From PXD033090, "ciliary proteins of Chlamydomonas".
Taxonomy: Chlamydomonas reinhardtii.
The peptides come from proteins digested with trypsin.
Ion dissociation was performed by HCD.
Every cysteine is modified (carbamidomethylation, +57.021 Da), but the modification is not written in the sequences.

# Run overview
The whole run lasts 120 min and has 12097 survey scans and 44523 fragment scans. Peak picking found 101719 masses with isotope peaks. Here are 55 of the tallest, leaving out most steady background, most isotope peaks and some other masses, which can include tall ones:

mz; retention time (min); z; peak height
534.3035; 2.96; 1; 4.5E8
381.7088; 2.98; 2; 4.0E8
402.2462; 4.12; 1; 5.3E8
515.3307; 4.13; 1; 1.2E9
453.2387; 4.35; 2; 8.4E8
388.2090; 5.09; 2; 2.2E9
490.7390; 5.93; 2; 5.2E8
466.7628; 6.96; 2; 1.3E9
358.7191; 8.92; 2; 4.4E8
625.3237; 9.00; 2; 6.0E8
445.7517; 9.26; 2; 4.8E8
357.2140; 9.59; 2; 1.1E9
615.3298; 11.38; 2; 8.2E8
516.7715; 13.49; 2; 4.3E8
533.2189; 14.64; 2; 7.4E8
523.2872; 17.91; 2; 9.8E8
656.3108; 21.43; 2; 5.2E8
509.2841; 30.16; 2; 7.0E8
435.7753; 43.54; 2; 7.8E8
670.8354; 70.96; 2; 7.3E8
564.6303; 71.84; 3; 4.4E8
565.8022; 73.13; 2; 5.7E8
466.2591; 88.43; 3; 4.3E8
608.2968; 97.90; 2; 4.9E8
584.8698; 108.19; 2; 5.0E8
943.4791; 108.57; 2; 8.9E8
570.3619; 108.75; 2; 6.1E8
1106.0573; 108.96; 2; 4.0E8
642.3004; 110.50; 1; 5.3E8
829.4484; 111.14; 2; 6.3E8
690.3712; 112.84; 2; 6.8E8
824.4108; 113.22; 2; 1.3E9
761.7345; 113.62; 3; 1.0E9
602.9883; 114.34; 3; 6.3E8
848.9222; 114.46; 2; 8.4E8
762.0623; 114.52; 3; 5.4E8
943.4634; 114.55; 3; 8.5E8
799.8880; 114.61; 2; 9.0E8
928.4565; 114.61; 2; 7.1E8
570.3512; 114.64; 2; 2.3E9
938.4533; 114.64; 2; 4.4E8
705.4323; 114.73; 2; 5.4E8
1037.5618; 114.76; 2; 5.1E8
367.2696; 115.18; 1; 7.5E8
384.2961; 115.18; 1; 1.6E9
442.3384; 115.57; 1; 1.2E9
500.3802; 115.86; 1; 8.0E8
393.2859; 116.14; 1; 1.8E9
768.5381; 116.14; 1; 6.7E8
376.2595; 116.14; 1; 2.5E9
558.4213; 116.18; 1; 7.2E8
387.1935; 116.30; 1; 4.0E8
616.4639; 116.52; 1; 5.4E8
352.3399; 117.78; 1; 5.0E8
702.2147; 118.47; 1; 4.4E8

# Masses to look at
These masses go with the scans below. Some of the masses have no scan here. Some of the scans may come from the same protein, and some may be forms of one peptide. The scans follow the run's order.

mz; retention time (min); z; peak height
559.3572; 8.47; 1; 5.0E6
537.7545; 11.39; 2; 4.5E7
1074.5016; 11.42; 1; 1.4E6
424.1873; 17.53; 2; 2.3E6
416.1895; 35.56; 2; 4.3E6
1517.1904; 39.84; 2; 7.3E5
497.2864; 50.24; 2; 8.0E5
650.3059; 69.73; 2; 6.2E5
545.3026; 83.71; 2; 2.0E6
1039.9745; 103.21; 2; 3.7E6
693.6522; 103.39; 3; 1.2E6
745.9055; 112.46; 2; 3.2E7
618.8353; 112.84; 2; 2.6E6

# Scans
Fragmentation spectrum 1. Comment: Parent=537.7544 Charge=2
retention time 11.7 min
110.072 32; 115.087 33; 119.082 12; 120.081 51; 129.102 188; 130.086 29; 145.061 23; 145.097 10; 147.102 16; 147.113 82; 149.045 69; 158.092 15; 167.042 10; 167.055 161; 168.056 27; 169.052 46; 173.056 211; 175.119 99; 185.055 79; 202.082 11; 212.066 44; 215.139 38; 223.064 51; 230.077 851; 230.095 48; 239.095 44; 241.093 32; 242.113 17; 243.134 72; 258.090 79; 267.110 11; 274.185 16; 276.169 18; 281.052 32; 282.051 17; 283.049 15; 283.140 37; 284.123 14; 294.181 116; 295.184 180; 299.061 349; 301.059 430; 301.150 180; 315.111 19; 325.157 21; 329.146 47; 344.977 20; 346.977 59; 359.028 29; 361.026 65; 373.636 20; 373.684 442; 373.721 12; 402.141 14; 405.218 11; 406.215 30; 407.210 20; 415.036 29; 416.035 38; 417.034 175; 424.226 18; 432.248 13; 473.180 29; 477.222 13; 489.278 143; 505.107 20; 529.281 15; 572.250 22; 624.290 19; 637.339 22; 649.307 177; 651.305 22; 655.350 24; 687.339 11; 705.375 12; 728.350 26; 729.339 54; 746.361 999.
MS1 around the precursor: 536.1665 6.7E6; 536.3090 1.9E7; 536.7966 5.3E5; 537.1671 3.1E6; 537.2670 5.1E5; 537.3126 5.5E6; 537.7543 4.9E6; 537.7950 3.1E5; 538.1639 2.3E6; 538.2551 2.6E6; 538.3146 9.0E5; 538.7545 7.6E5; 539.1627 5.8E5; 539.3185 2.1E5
Suggested sequence: DGGVPCGSAVR (99%)
Protein: Pherophorin domain-containing protein (CHLRE_06g258800v5, A0A2K3DMI5)
Peak annotations: 175.12 -> y(1) | 274.19 -> y(2) | 489.28 -> y(5) | 649.31 -> y(6) | 325.16 -> y(6)++ | 746.36 -> y(7) | 373.68 -> y(7)++ | 173.06 -> b(2) | 230.08 -> b(3) | 329.15 -> b(4) | 158.09 -> y(1)-NH3 | 728.35 -> y(7)-H2O | 729.34 -> y(7)-NH3 | 212.07 -> b(3)-H2O | 145.06 -> a(2) | 202.08 -> a(3) | 301.15 -> a(4) | 230.10 -> internal PC-CO | 258.09 -> internal PC | 315.11 -> internal PCG | 402.14 -> internal PCGS | 473.18 -> internal PCGSA | 572.25 -> internal PCGSAV

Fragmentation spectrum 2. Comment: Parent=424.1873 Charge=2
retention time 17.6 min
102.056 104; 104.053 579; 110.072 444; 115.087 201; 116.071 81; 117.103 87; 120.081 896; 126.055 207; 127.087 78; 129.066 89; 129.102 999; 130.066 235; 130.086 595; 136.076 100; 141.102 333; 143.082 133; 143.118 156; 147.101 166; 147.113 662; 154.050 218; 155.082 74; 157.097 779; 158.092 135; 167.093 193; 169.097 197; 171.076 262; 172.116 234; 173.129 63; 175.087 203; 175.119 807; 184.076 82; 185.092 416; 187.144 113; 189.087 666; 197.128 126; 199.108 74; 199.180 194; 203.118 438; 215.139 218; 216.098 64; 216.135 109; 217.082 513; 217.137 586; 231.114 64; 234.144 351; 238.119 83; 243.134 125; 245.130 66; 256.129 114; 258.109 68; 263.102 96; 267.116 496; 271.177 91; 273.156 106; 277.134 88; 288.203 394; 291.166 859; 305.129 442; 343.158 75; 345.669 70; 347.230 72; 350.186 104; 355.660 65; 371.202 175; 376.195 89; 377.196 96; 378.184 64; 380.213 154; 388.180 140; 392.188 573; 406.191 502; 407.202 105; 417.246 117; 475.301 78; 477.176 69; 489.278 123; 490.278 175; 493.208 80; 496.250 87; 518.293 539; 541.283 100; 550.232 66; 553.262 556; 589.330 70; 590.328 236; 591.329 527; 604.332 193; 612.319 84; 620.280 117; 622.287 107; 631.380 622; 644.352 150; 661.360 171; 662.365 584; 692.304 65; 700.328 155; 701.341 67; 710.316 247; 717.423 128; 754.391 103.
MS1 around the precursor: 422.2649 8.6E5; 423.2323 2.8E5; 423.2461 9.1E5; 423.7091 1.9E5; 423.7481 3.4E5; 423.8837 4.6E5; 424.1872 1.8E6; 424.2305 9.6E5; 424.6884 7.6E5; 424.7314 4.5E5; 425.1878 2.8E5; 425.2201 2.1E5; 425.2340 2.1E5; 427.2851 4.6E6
Suggested sequence: M[+15.9949]FFDGSK (99%)
Protein: Pherophorin domain-containing protein (CHLRE_06g258800v5, A0A2K3DMI5)
Peak annotations: 147.11 -> y(1) | 234.14 -> y(2) | 291.17 -> y(3) | 406.19 -> y(4) | 553.26 -> y(5) | 277.13 -> y(5)++ | 700.33 -> y(6) | 129.10 -> y(1)-H2O | 130.09 -> y(1)-NH3 | 216.14 -> y(2)-H2O | 273.16 -> y(3)-H2O | 388.18 -> y(4)-H2O | 231.11 -> b(2)-CH4SO | 493.21 -> b(4)-CH4SO | 550.23 -> b(5)-CH4SO | 267.12 -> a(2) | 392.19 -> precursor-CH4SO++ | 104.05 -> Imm-M | 120.08 -> Imm-F

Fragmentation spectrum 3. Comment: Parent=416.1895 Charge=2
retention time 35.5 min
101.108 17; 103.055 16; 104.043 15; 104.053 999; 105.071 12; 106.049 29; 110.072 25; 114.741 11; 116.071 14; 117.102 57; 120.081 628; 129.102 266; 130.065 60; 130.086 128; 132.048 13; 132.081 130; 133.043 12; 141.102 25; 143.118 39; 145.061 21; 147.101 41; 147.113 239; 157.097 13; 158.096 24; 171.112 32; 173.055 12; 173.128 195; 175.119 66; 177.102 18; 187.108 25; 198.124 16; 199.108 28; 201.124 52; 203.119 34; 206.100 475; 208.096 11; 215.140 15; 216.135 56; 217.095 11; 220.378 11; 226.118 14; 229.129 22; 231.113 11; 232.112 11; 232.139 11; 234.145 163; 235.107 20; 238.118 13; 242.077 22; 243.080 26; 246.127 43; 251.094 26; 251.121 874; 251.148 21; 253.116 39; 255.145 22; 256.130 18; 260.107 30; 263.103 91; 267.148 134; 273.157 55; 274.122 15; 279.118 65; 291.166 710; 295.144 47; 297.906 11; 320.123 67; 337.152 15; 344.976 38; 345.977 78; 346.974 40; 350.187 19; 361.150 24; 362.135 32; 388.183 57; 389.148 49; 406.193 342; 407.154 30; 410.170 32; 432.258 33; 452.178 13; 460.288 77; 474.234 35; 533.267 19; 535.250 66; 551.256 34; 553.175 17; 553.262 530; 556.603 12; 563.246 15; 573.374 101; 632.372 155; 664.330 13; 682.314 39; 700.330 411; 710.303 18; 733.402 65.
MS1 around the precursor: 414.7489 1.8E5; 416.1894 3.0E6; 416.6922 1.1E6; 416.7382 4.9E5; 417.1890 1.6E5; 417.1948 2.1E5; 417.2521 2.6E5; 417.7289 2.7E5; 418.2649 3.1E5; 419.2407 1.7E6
Against scan 2, this peptide measures about 16.00 Da lighter. The peaks in common include scan 2's y(1), y(2), y(3), y(4), y(5) and y(6).
Suggested sequence: MFFDGSK (99%)
Protein: Pherophorin domain-containing protein (CHLRE_06g258800v5, A0A2K3DMI5)
Peak annotations: 147.11 -> y(1) | 234.15 -> y(2) | 291.17 -> y(3) | 406.19 -> y(4) | 553.26 -> y(5) | 700.33 -> y(6) | 279.12 -> b(2) | 129.10 -> y(1)-H2O | 130.09 -> y(1)-NH3 | 216.14 -> y(2)-H2O | 273.16 -> y(3)-H2O | 388.18 -> y(4)-H2O | 535.25 -> y(5)-H2O | 682.31 -> y(6)-H2O | 251.12 -> a(2) | 145.06 -> internal GS | 173.06 -> internal DG | 235.11 -> internal FD-CO | 263.10 -> internal FD | 267.15 -> internal FF-CO | 295.14 -> internal FF | 320.12 -> internal FDG | 407.15 -> internal FDGS | 410.17 -> internal FFD | 101.11 -> Imm-K | 104.05 -> Imm-M | 120.08 -> Imm-F

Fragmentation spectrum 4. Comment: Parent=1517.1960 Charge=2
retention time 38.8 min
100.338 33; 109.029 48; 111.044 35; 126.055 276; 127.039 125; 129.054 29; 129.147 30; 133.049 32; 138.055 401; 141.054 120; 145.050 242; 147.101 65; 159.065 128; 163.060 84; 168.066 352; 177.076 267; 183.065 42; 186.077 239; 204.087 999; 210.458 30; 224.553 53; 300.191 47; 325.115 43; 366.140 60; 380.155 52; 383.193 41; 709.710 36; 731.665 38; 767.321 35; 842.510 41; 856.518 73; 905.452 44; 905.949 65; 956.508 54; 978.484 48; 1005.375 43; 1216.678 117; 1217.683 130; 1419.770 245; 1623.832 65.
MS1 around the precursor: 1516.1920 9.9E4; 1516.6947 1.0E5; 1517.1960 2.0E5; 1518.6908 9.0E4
Suggested sequence: no peptide assigned

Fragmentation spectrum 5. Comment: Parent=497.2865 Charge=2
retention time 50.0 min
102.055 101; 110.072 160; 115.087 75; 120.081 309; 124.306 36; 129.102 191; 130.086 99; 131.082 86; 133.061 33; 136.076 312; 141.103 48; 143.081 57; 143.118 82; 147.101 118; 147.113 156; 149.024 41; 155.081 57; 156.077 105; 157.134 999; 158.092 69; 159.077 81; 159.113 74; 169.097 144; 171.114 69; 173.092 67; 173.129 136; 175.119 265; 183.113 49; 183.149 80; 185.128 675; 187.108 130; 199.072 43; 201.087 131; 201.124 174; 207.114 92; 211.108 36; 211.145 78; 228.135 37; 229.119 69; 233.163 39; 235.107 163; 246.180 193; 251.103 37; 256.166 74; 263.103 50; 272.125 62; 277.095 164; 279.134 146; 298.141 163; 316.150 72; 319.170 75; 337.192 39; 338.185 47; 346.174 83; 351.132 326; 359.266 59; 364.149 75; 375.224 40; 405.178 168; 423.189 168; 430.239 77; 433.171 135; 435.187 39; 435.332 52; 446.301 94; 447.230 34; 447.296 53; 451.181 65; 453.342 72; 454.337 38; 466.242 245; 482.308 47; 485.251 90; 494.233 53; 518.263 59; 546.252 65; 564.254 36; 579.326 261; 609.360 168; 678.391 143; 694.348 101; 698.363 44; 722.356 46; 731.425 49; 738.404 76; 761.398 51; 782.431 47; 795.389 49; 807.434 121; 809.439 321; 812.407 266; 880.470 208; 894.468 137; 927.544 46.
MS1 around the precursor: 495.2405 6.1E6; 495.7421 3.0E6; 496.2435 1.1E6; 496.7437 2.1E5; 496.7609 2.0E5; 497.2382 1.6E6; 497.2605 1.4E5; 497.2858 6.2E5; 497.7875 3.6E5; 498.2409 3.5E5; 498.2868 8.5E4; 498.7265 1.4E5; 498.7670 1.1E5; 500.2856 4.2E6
Suggested sequence: LAAEYSIVK (99%)
Protein: Pherophorin domain-containing protein (CHLRE_06g258800v5, A0A2K3DMI5)
Peak annotations: 147.11 -> y(1) | 246.18 -> y(2) | 359.27 -> y(3) | 446.30 -> y(4) | 609.36 -> y(5) | 738.40 -> y(6) | 809.44 -> y(7) | 880.47 -> y(8) | 185.13 -> b(2) | 256.17 -> b(3) | 129.10 -> y(1)-H2O | 130.09 -> y(1)-NH3 | 157.13 -> a(2) | 272.13 -> internal AAE | 364.15 -> internal AEY | 435.19 -> internal AAEY | 451.18 -> internal AEYS | 102.06 -> Imm-E | 136.08 -> Imm-Y

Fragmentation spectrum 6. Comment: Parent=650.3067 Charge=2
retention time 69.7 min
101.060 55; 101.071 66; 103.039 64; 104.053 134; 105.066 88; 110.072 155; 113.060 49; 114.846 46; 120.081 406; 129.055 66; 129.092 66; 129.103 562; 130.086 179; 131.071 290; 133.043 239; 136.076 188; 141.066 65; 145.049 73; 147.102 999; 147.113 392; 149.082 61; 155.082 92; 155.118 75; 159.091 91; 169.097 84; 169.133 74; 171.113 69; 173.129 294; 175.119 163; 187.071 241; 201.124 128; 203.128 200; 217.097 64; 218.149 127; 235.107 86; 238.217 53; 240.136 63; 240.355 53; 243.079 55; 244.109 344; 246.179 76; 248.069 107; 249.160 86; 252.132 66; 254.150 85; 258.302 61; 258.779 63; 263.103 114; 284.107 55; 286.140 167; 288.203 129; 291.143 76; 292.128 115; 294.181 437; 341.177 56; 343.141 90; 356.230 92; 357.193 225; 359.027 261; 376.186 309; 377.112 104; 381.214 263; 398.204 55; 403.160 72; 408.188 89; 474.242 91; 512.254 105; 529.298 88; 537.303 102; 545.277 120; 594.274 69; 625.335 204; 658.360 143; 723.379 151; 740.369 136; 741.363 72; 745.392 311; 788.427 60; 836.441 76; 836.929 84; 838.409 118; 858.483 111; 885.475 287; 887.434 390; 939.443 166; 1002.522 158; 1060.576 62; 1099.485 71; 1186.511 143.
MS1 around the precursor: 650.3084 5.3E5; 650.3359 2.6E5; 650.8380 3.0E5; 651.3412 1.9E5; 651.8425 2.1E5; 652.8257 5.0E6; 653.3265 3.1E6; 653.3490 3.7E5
Suggested sequence: ISCTDWYQVK (99%)
Protein: Pherophorin domain-containing protein (CHLRE_06g258800v5, A0A2K3DMI5)
Peak annotations: 147.11 -> y(1) | 246.18 -> y(2) | 537.30 -> y(4) | 723.38 -> y(5) | 838.41 -> y(6) | 939.44 -> y(7) | 1099.49 -> y(8) | 1186.51 -> y(9) | 201.12 -> b(2) | 129.10 -> y(1)-H2O | 130.09 -> y(1)-NH3 | 356.23 -> y(3)-H2O | 343.14 -> b(3)-H2O | 173.13 -> a(2) | 101.07 -> Imm-Q | 133.04 -> Imm-C(cam) | 136.08 -> Imm-Y | 159.09 -> Imm-W

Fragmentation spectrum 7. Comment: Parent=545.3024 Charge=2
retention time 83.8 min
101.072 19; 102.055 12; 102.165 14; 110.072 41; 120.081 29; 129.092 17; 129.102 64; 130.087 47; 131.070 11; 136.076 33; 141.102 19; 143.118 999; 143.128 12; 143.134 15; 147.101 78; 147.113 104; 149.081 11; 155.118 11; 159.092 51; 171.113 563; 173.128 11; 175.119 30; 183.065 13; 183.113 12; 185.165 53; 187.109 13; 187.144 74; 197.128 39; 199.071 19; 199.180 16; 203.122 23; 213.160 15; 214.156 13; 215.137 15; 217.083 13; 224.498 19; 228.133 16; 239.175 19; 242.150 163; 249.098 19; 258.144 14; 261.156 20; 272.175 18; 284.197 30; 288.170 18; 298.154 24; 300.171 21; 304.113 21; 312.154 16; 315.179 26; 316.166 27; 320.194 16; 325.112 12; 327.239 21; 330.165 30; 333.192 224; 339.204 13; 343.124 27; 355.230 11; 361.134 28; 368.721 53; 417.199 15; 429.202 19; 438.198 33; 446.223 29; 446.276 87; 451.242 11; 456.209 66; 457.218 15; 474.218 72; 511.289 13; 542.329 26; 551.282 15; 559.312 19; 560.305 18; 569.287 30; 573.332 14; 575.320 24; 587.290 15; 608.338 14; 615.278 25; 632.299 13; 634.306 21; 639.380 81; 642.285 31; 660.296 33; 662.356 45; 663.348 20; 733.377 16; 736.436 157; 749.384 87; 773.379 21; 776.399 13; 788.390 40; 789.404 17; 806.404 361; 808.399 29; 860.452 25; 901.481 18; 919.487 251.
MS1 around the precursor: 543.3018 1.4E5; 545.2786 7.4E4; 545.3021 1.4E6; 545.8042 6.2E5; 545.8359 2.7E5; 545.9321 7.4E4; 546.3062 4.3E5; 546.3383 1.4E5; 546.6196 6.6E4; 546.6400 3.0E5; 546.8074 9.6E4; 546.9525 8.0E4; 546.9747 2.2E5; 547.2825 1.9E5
Suggested sequence: AVLGSSELWK (99%)
Protein: Pherophorin domain-containing protein (CHLRE_06g258800v5, A0A2K3DMI5)
Peak annotations: 147.11 -> y(1) | 333.19 -> y(2) | 446.28 -> y(3) | 575.32 -> y(4) | 662.36 -> y(5) | 749.38 -> y(6) | 806.40 -> y(7) | 919.49 -> y(8) | 171.11 -> b(2) | 284.20 -> b(3) | 129.10 -> y(1)-H2O | 130.09 -> y(1)-NH3 | 315.18 -> y(2)-H2O | 316.17 -> y(2)-NH3 | 788.39 -> y(7)-H2O | 901.48 -> y(8)-H2O | 451.24 -> y(8)-H2O++ | 143.12 -> a(2) | 185.17 -> internal VL-CO | 199.07 -> internal SE-H2O | 213.16 -> internal VL | 217.08 -> internal SE | 258.14 -> internal LGS | 272.18 -> internal LW-CO | 300.17 -> internal LW | 304.11 -> internal SSE | 312.15 -> internal SEL-H2O | 330.17 -> internal SEL | 361.13 -> internal GSSE | 417.20 -> internal SSEL | 102.06 -> Imm-E | 159.09 -> Imm-W

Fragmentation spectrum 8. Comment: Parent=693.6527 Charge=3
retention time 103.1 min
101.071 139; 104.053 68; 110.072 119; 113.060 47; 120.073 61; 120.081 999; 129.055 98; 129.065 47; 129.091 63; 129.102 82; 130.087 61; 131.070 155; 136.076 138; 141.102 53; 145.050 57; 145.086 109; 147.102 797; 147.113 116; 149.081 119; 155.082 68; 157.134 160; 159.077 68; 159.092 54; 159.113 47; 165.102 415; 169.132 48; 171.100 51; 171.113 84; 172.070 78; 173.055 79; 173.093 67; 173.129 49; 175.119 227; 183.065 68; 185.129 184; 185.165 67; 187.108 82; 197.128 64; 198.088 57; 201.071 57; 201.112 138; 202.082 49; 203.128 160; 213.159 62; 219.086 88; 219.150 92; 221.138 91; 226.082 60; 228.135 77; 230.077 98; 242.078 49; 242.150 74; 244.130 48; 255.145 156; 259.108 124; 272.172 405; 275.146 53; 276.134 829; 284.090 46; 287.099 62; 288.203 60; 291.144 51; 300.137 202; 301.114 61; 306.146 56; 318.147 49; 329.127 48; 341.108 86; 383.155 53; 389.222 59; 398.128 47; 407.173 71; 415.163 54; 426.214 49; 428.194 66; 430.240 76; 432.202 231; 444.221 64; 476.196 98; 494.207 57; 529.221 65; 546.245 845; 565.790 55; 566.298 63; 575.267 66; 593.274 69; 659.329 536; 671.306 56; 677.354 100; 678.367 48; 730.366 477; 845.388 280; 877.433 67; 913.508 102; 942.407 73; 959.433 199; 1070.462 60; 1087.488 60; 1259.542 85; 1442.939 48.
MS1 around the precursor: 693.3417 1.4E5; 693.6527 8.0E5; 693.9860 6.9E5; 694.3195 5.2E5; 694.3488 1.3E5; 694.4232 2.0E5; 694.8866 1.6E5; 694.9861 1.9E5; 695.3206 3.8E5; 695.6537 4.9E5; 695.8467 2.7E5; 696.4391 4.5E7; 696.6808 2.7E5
Suggested sequence: FQMSVINGDQNDAINCPR (99%)
Protein: Pherophorin domain-containing protein (CHLRE_06g258800v5, A0A2K3DMI5)
Peak annotations: 175.12 -> y(1) | 272.17 -> y(2) | 432.20 -> y(3) | 546.25 -> y(4) | 659.33 -> y(5) | 730.37 -> y(6) | 845.39 -> y(7) | 959.43 -> y(8) | 1087.49 -> y(9) | 1259.54 -> y(11) | 276.13 -> b(2) | 407.17 -> b(3) | 494.21 -> b(4) | 593.27 -> b(5) | 255.15 -> y(2)-NH3 | 529.22 -> y(4)-NH3 | 942.41 -> y(8)-NH3 | 1070.46 -> y(9)-NH3 | 259.11 -> b(2)-NH3 | 476.20 -> b(4)-H2O | 575.27 -> b(5)-H2O | 157.13 -> internal AI-CO | 159.11 -> internal SV-CO | 172.07 -> internal NG | 173.06 -> internal GD | 185.13 -> internal AI | 185.17 -> internal VI-CO | 187.11 -> internal SV | 202.08 -> internal ND-CO | 213.16 -> internal VI | 228.14 -> internal IN | 230.08 -> internal ND | 287.10 -> internal NGD | 300.14 -> internal MSV-H2O | 301.11 -> internal GDQ | 318.15 -> internal MSV | 101.07 -> Imm-Q | 104.05 -> Imm-M | 120.08 -> Imm-F

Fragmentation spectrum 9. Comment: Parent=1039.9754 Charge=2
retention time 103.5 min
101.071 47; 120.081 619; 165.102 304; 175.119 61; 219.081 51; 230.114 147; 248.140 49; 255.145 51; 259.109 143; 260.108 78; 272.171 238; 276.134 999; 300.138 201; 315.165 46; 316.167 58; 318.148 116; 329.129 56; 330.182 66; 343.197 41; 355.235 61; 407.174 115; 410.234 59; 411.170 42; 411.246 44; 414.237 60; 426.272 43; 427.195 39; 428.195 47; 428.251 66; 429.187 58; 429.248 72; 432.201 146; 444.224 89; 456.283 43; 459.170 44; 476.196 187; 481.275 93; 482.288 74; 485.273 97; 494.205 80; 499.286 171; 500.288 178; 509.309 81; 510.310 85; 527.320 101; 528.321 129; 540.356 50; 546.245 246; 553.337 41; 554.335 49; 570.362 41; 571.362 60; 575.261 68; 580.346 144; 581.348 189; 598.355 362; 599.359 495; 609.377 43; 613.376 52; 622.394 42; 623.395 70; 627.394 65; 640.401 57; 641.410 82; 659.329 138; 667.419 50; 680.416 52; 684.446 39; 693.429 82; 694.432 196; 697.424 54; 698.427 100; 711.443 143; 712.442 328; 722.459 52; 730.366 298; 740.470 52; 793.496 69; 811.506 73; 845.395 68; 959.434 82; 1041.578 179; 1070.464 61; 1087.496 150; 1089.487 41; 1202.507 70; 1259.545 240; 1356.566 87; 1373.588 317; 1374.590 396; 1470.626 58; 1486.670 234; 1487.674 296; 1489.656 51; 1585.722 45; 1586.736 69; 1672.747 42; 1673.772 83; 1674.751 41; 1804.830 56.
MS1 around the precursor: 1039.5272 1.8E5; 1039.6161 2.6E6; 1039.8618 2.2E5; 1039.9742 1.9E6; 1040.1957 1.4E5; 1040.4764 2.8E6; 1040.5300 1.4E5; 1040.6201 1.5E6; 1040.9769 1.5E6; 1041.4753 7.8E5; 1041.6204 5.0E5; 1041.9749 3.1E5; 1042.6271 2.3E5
Same neutral mass as scan 8, at another charge and at about the same time. Recurring here: scan 8's y(3), y(4), y(5), y(6), y(7), y(8), y(9) and y(11).
Suggested sequence: FQMSVINGDQNDAINCPR (99%)
Protein: Pherophorin domain-containing protein (CHLRE_06g258800v5, A0A2K3DMI5)
Peak annotations: 175.12 -> y(1) | 272.17 -> y(2) | 432.20 -> y(3) | 546.25 -> y(4) | 659.33 -> y(5) | 730.37 -> y(6) | 845.40 -> y(7) | 959.43 -> y(8) | 1087.50 -> y(9) | 1259.55 -> y(11) | 1373.59 -> y(12) | 1486.67 -> y(13) | 1585.72 -> y(14) | 276.13 -> b(2) | 407.17 -> b(3) | 494.21 -> b(4) | 255.15 -> y(2)-NH3 | 1070.46 -> y(9)-NH3 | 1356.57 -> y(12)-NH3 | 259.11 -> b(2)-NH3 | 476.20 -> b(4)-H2O | 575.26 -> b(5)-H2O | 248.14 -> a(2) | 300.14 -> internal MSV-H2O | 318.15 -> internal MSV | 414.24 -> internal SVIN | 101.07 -> Imm-Q | 120.08 -> Imm-F | 1374.59 -> y(12) isotope | 1487.67 -> y(13) isotope | 1586.74 -> y(14) isotope

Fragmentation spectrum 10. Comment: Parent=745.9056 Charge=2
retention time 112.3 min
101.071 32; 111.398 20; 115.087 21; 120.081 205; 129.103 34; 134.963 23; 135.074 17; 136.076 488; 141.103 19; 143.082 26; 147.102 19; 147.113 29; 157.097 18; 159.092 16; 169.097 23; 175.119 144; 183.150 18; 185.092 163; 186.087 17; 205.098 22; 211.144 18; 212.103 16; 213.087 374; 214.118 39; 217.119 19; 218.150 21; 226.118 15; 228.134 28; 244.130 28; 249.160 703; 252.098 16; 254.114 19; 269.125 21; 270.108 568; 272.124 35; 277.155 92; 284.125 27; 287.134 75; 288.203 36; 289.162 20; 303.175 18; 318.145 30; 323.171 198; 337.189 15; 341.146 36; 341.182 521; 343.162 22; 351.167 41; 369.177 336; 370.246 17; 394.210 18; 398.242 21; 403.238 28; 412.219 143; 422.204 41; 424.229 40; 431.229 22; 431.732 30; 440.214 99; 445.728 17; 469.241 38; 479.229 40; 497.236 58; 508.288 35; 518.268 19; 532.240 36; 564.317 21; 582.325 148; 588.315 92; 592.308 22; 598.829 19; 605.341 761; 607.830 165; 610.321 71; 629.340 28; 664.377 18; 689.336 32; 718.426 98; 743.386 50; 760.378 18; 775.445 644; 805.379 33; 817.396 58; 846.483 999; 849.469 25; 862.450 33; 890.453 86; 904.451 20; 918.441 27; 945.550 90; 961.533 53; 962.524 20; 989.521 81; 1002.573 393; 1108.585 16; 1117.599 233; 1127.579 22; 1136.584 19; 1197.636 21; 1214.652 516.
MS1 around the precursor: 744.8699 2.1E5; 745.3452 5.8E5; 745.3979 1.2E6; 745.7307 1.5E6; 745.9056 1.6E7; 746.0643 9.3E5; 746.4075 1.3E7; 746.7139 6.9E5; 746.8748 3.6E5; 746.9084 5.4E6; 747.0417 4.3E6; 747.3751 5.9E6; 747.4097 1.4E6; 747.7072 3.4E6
Suggested sequence: YIPDGVAGLPGYIR (99%)
Protein: Pherophorin domain-containing protein (CHLRE_06g258800v5, A0A2K3DMI5)
Peak annotations: 175.12 -> y(1) | 288.20 -> y(2) | 508.29 -> y(4) | 605.34 -> y(5) | 718.43 -> y(6) | 775.45 -> y(7) | 846.48 -> y(8) | 945.55 -> y(9) | 1002.57 -> y(10) | 1117.60 -> y(11) | 1214.65 -> y(12) | 607.83 -> y(12)++ | 664.38 -> y(13)++ | 277.16 -> b(2) | 588.32 -> y(5)-NH3 | 1197.64 -> y(12)-NH3 | 598.83 -> y(12)-H2O++ | 249.16 -> a(2) | 129.10 -> internal GV-CO | 157.10 -> internal GV | 183.15 -> internal IP-CO | 185.09 -> internal PD-CO | 211.14 -> internal IP | 213.09 -> internal PD | 228.13 -> internal GVA | 270.11 -> internal PDG | 272.12 -> internal DGV | 318.15 -> internal PGY | 343.16 -> internal DGVA | 369.18 -> internal PDGV | 431.23 -> internal LPGY | 440.21 -> internal PDGVA | 497.24 -> internal PDGVAG | 136.08 -> Imm-Y

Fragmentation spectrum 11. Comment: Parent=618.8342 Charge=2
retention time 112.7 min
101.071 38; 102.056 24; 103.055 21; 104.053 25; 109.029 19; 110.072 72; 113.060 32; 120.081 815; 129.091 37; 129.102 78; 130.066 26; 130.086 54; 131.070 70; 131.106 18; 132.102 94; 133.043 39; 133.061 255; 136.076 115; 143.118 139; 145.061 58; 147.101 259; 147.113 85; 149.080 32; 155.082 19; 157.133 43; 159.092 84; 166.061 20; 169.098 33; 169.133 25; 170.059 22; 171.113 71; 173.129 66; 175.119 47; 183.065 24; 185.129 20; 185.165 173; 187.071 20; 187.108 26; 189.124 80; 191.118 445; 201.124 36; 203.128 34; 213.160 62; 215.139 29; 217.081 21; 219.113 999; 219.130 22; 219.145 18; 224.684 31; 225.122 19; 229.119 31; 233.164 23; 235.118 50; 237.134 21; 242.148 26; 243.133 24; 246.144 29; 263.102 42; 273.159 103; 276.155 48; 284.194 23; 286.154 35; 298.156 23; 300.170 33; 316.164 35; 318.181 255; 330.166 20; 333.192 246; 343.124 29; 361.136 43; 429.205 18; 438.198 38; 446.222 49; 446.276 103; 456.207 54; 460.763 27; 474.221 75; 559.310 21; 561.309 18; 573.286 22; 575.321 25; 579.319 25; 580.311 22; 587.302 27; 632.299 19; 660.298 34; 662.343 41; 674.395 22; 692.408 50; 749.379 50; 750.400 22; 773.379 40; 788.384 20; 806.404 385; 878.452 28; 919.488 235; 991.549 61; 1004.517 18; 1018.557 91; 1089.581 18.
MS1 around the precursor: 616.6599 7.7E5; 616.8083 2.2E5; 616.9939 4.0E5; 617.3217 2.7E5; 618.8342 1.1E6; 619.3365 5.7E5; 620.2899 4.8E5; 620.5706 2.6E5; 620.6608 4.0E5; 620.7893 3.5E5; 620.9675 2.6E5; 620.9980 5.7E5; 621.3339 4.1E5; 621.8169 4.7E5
Against scan 7, this peptide measures about 147.06 Da heavier. The peaks in common include scan 7's y(1), y(2), y(3), y(6), y(7) and y(8). Shifted by that mass: scan 7's b(2) to 318.18 (b(3) here).
Suggested sequence: FAVLGSSELWK (99%)
Protein: Pherophorin domain-containing protein (CHLRE_06g258800v5, A0A2K3DMI5)
Peak annotations: 147.11 -> y(1) | 333.19 -> y(2) | 446.28 -> y(3) | 749.38 -> y(6) | 806.40 -> y(7) | 919.49 -> y(8) | 1018.56 -> y(9) | 219.11 -> b(2) | 318.18 -> b(3) | 575.32 -> b(6) | 129.10 -> y(1)-H2O | 130.09 -> y(1)-NH3 | 316.16 -> y(2)-NH3 | 300.17 -> b(3)-H2O | 773.38 -> b(8)-H2O | 191.12 -> a(2) | 143.12 -> internal AV-CO | 145.06 -> internal GS | 171.11 -> internal AV | 185.17 -> internal VL-CO | 213.16 -> internal VL | 215.14 -> internal EL-CO | 217.08 -> internal SE | 225.12 -> internal EL-H2O | 243.13 -> internal EL | 284.19 -> internal AVL | 330.17 -> internal SEL | 361.14 -> internal GSSE | 102.06 -> Imm-E | 120.08 -> Imm-F | 159.09 -> Imm-W

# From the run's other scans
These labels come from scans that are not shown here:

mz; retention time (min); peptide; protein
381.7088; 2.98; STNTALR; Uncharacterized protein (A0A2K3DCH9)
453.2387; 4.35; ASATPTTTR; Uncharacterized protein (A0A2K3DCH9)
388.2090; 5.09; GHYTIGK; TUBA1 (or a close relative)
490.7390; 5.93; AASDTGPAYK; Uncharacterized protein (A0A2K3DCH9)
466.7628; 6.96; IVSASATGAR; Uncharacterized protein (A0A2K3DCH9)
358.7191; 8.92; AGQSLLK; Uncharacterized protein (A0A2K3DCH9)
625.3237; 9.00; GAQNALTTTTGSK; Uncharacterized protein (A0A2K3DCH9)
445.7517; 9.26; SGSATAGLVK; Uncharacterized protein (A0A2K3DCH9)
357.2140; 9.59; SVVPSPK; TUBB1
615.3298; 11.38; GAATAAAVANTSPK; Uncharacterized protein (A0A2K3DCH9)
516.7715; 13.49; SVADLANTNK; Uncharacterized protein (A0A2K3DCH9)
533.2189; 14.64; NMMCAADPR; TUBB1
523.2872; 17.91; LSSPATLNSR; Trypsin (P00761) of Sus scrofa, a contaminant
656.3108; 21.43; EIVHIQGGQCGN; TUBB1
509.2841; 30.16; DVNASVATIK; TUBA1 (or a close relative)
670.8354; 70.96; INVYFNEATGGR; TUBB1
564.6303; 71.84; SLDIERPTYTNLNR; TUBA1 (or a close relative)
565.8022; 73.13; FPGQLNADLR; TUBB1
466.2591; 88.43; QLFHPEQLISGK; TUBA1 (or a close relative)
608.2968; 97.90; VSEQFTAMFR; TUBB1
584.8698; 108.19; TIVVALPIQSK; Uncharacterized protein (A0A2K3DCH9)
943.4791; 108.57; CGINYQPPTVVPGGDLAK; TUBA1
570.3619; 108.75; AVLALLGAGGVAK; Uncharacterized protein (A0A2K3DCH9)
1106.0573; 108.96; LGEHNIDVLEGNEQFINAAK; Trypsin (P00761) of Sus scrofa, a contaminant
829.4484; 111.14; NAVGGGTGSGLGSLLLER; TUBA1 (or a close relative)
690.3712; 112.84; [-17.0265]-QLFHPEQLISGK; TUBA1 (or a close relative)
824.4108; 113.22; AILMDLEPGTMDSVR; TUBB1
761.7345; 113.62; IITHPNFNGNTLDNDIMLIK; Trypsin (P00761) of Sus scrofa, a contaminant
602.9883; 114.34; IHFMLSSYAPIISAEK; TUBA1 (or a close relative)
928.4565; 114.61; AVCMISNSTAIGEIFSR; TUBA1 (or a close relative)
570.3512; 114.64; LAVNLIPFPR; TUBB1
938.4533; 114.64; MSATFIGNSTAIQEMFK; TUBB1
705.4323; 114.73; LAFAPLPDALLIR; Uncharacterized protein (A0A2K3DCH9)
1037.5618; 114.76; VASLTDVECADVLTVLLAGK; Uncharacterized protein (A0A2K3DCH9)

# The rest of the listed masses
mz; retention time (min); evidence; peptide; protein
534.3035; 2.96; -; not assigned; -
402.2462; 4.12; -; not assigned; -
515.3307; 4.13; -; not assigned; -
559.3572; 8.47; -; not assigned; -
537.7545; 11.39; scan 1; DGGVPCGSAVR; Pherophorin domain-containing protein (A0A2K3DMI5)
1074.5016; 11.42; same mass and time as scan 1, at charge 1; DGGVPCGSAVR; Pherophorin domain-containing protein (A0A2K3DMI5)
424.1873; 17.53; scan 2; M[+15.9949]FFDGSK; Pherophorin domain-containing protein (A0A2K3DMI5)
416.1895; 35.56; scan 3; MFFDGSK; Pherophorin domain-containing protein (A0A2K3DMI5)
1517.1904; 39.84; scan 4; not assigned; -
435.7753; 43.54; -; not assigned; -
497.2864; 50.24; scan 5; LAAEYSIVK; Pherophorin domain-containing protein (A0A2K3DMI5)
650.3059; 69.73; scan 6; ISCTDWYQVK; Pherophorin domain-containing protein (A0A2K3DMI5)
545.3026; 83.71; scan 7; AVLGSSELWK; Pherophorin domain-containing protein (A0A2K3DMI5)
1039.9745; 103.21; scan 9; FQMSVINGDQNDAINCPR; Pherophorin domain-containing protein (A0A2K3DMI5)
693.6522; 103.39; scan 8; FQMSVINGDQNDAINCPR; Pherophorin domain-containing protein (A0A2K3DMI5)
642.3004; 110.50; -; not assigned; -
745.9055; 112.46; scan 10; YIPDGVAGLPGYIR; Pherophorin domain-containing protein (A0A2K3DMI5)
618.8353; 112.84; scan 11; FAVLGSSELWK; Pherophorin domain-containing protein (A0A2K3DMI5)
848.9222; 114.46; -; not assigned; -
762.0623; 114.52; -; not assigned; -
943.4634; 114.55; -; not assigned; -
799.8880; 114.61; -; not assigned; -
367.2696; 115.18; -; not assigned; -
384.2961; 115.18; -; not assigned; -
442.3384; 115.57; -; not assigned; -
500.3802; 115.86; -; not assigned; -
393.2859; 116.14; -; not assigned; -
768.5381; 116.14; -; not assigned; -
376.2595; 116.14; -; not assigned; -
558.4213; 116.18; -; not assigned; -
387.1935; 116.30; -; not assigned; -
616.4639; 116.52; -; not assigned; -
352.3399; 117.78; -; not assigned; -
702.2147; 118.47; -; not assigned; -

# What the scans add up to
- Scans 1, 2, 3, 5, 6, 7, 8, 9, 10 and 11: 8 peptides of Pherophorin domain-containing protein (CHLRE_06g258800v5, A0A2K3DMI5). These scans cover residues 255-263, 445-451, 475-485, 564-577, 856-873, 939-949 and 1156-1165 of its 1259 residues.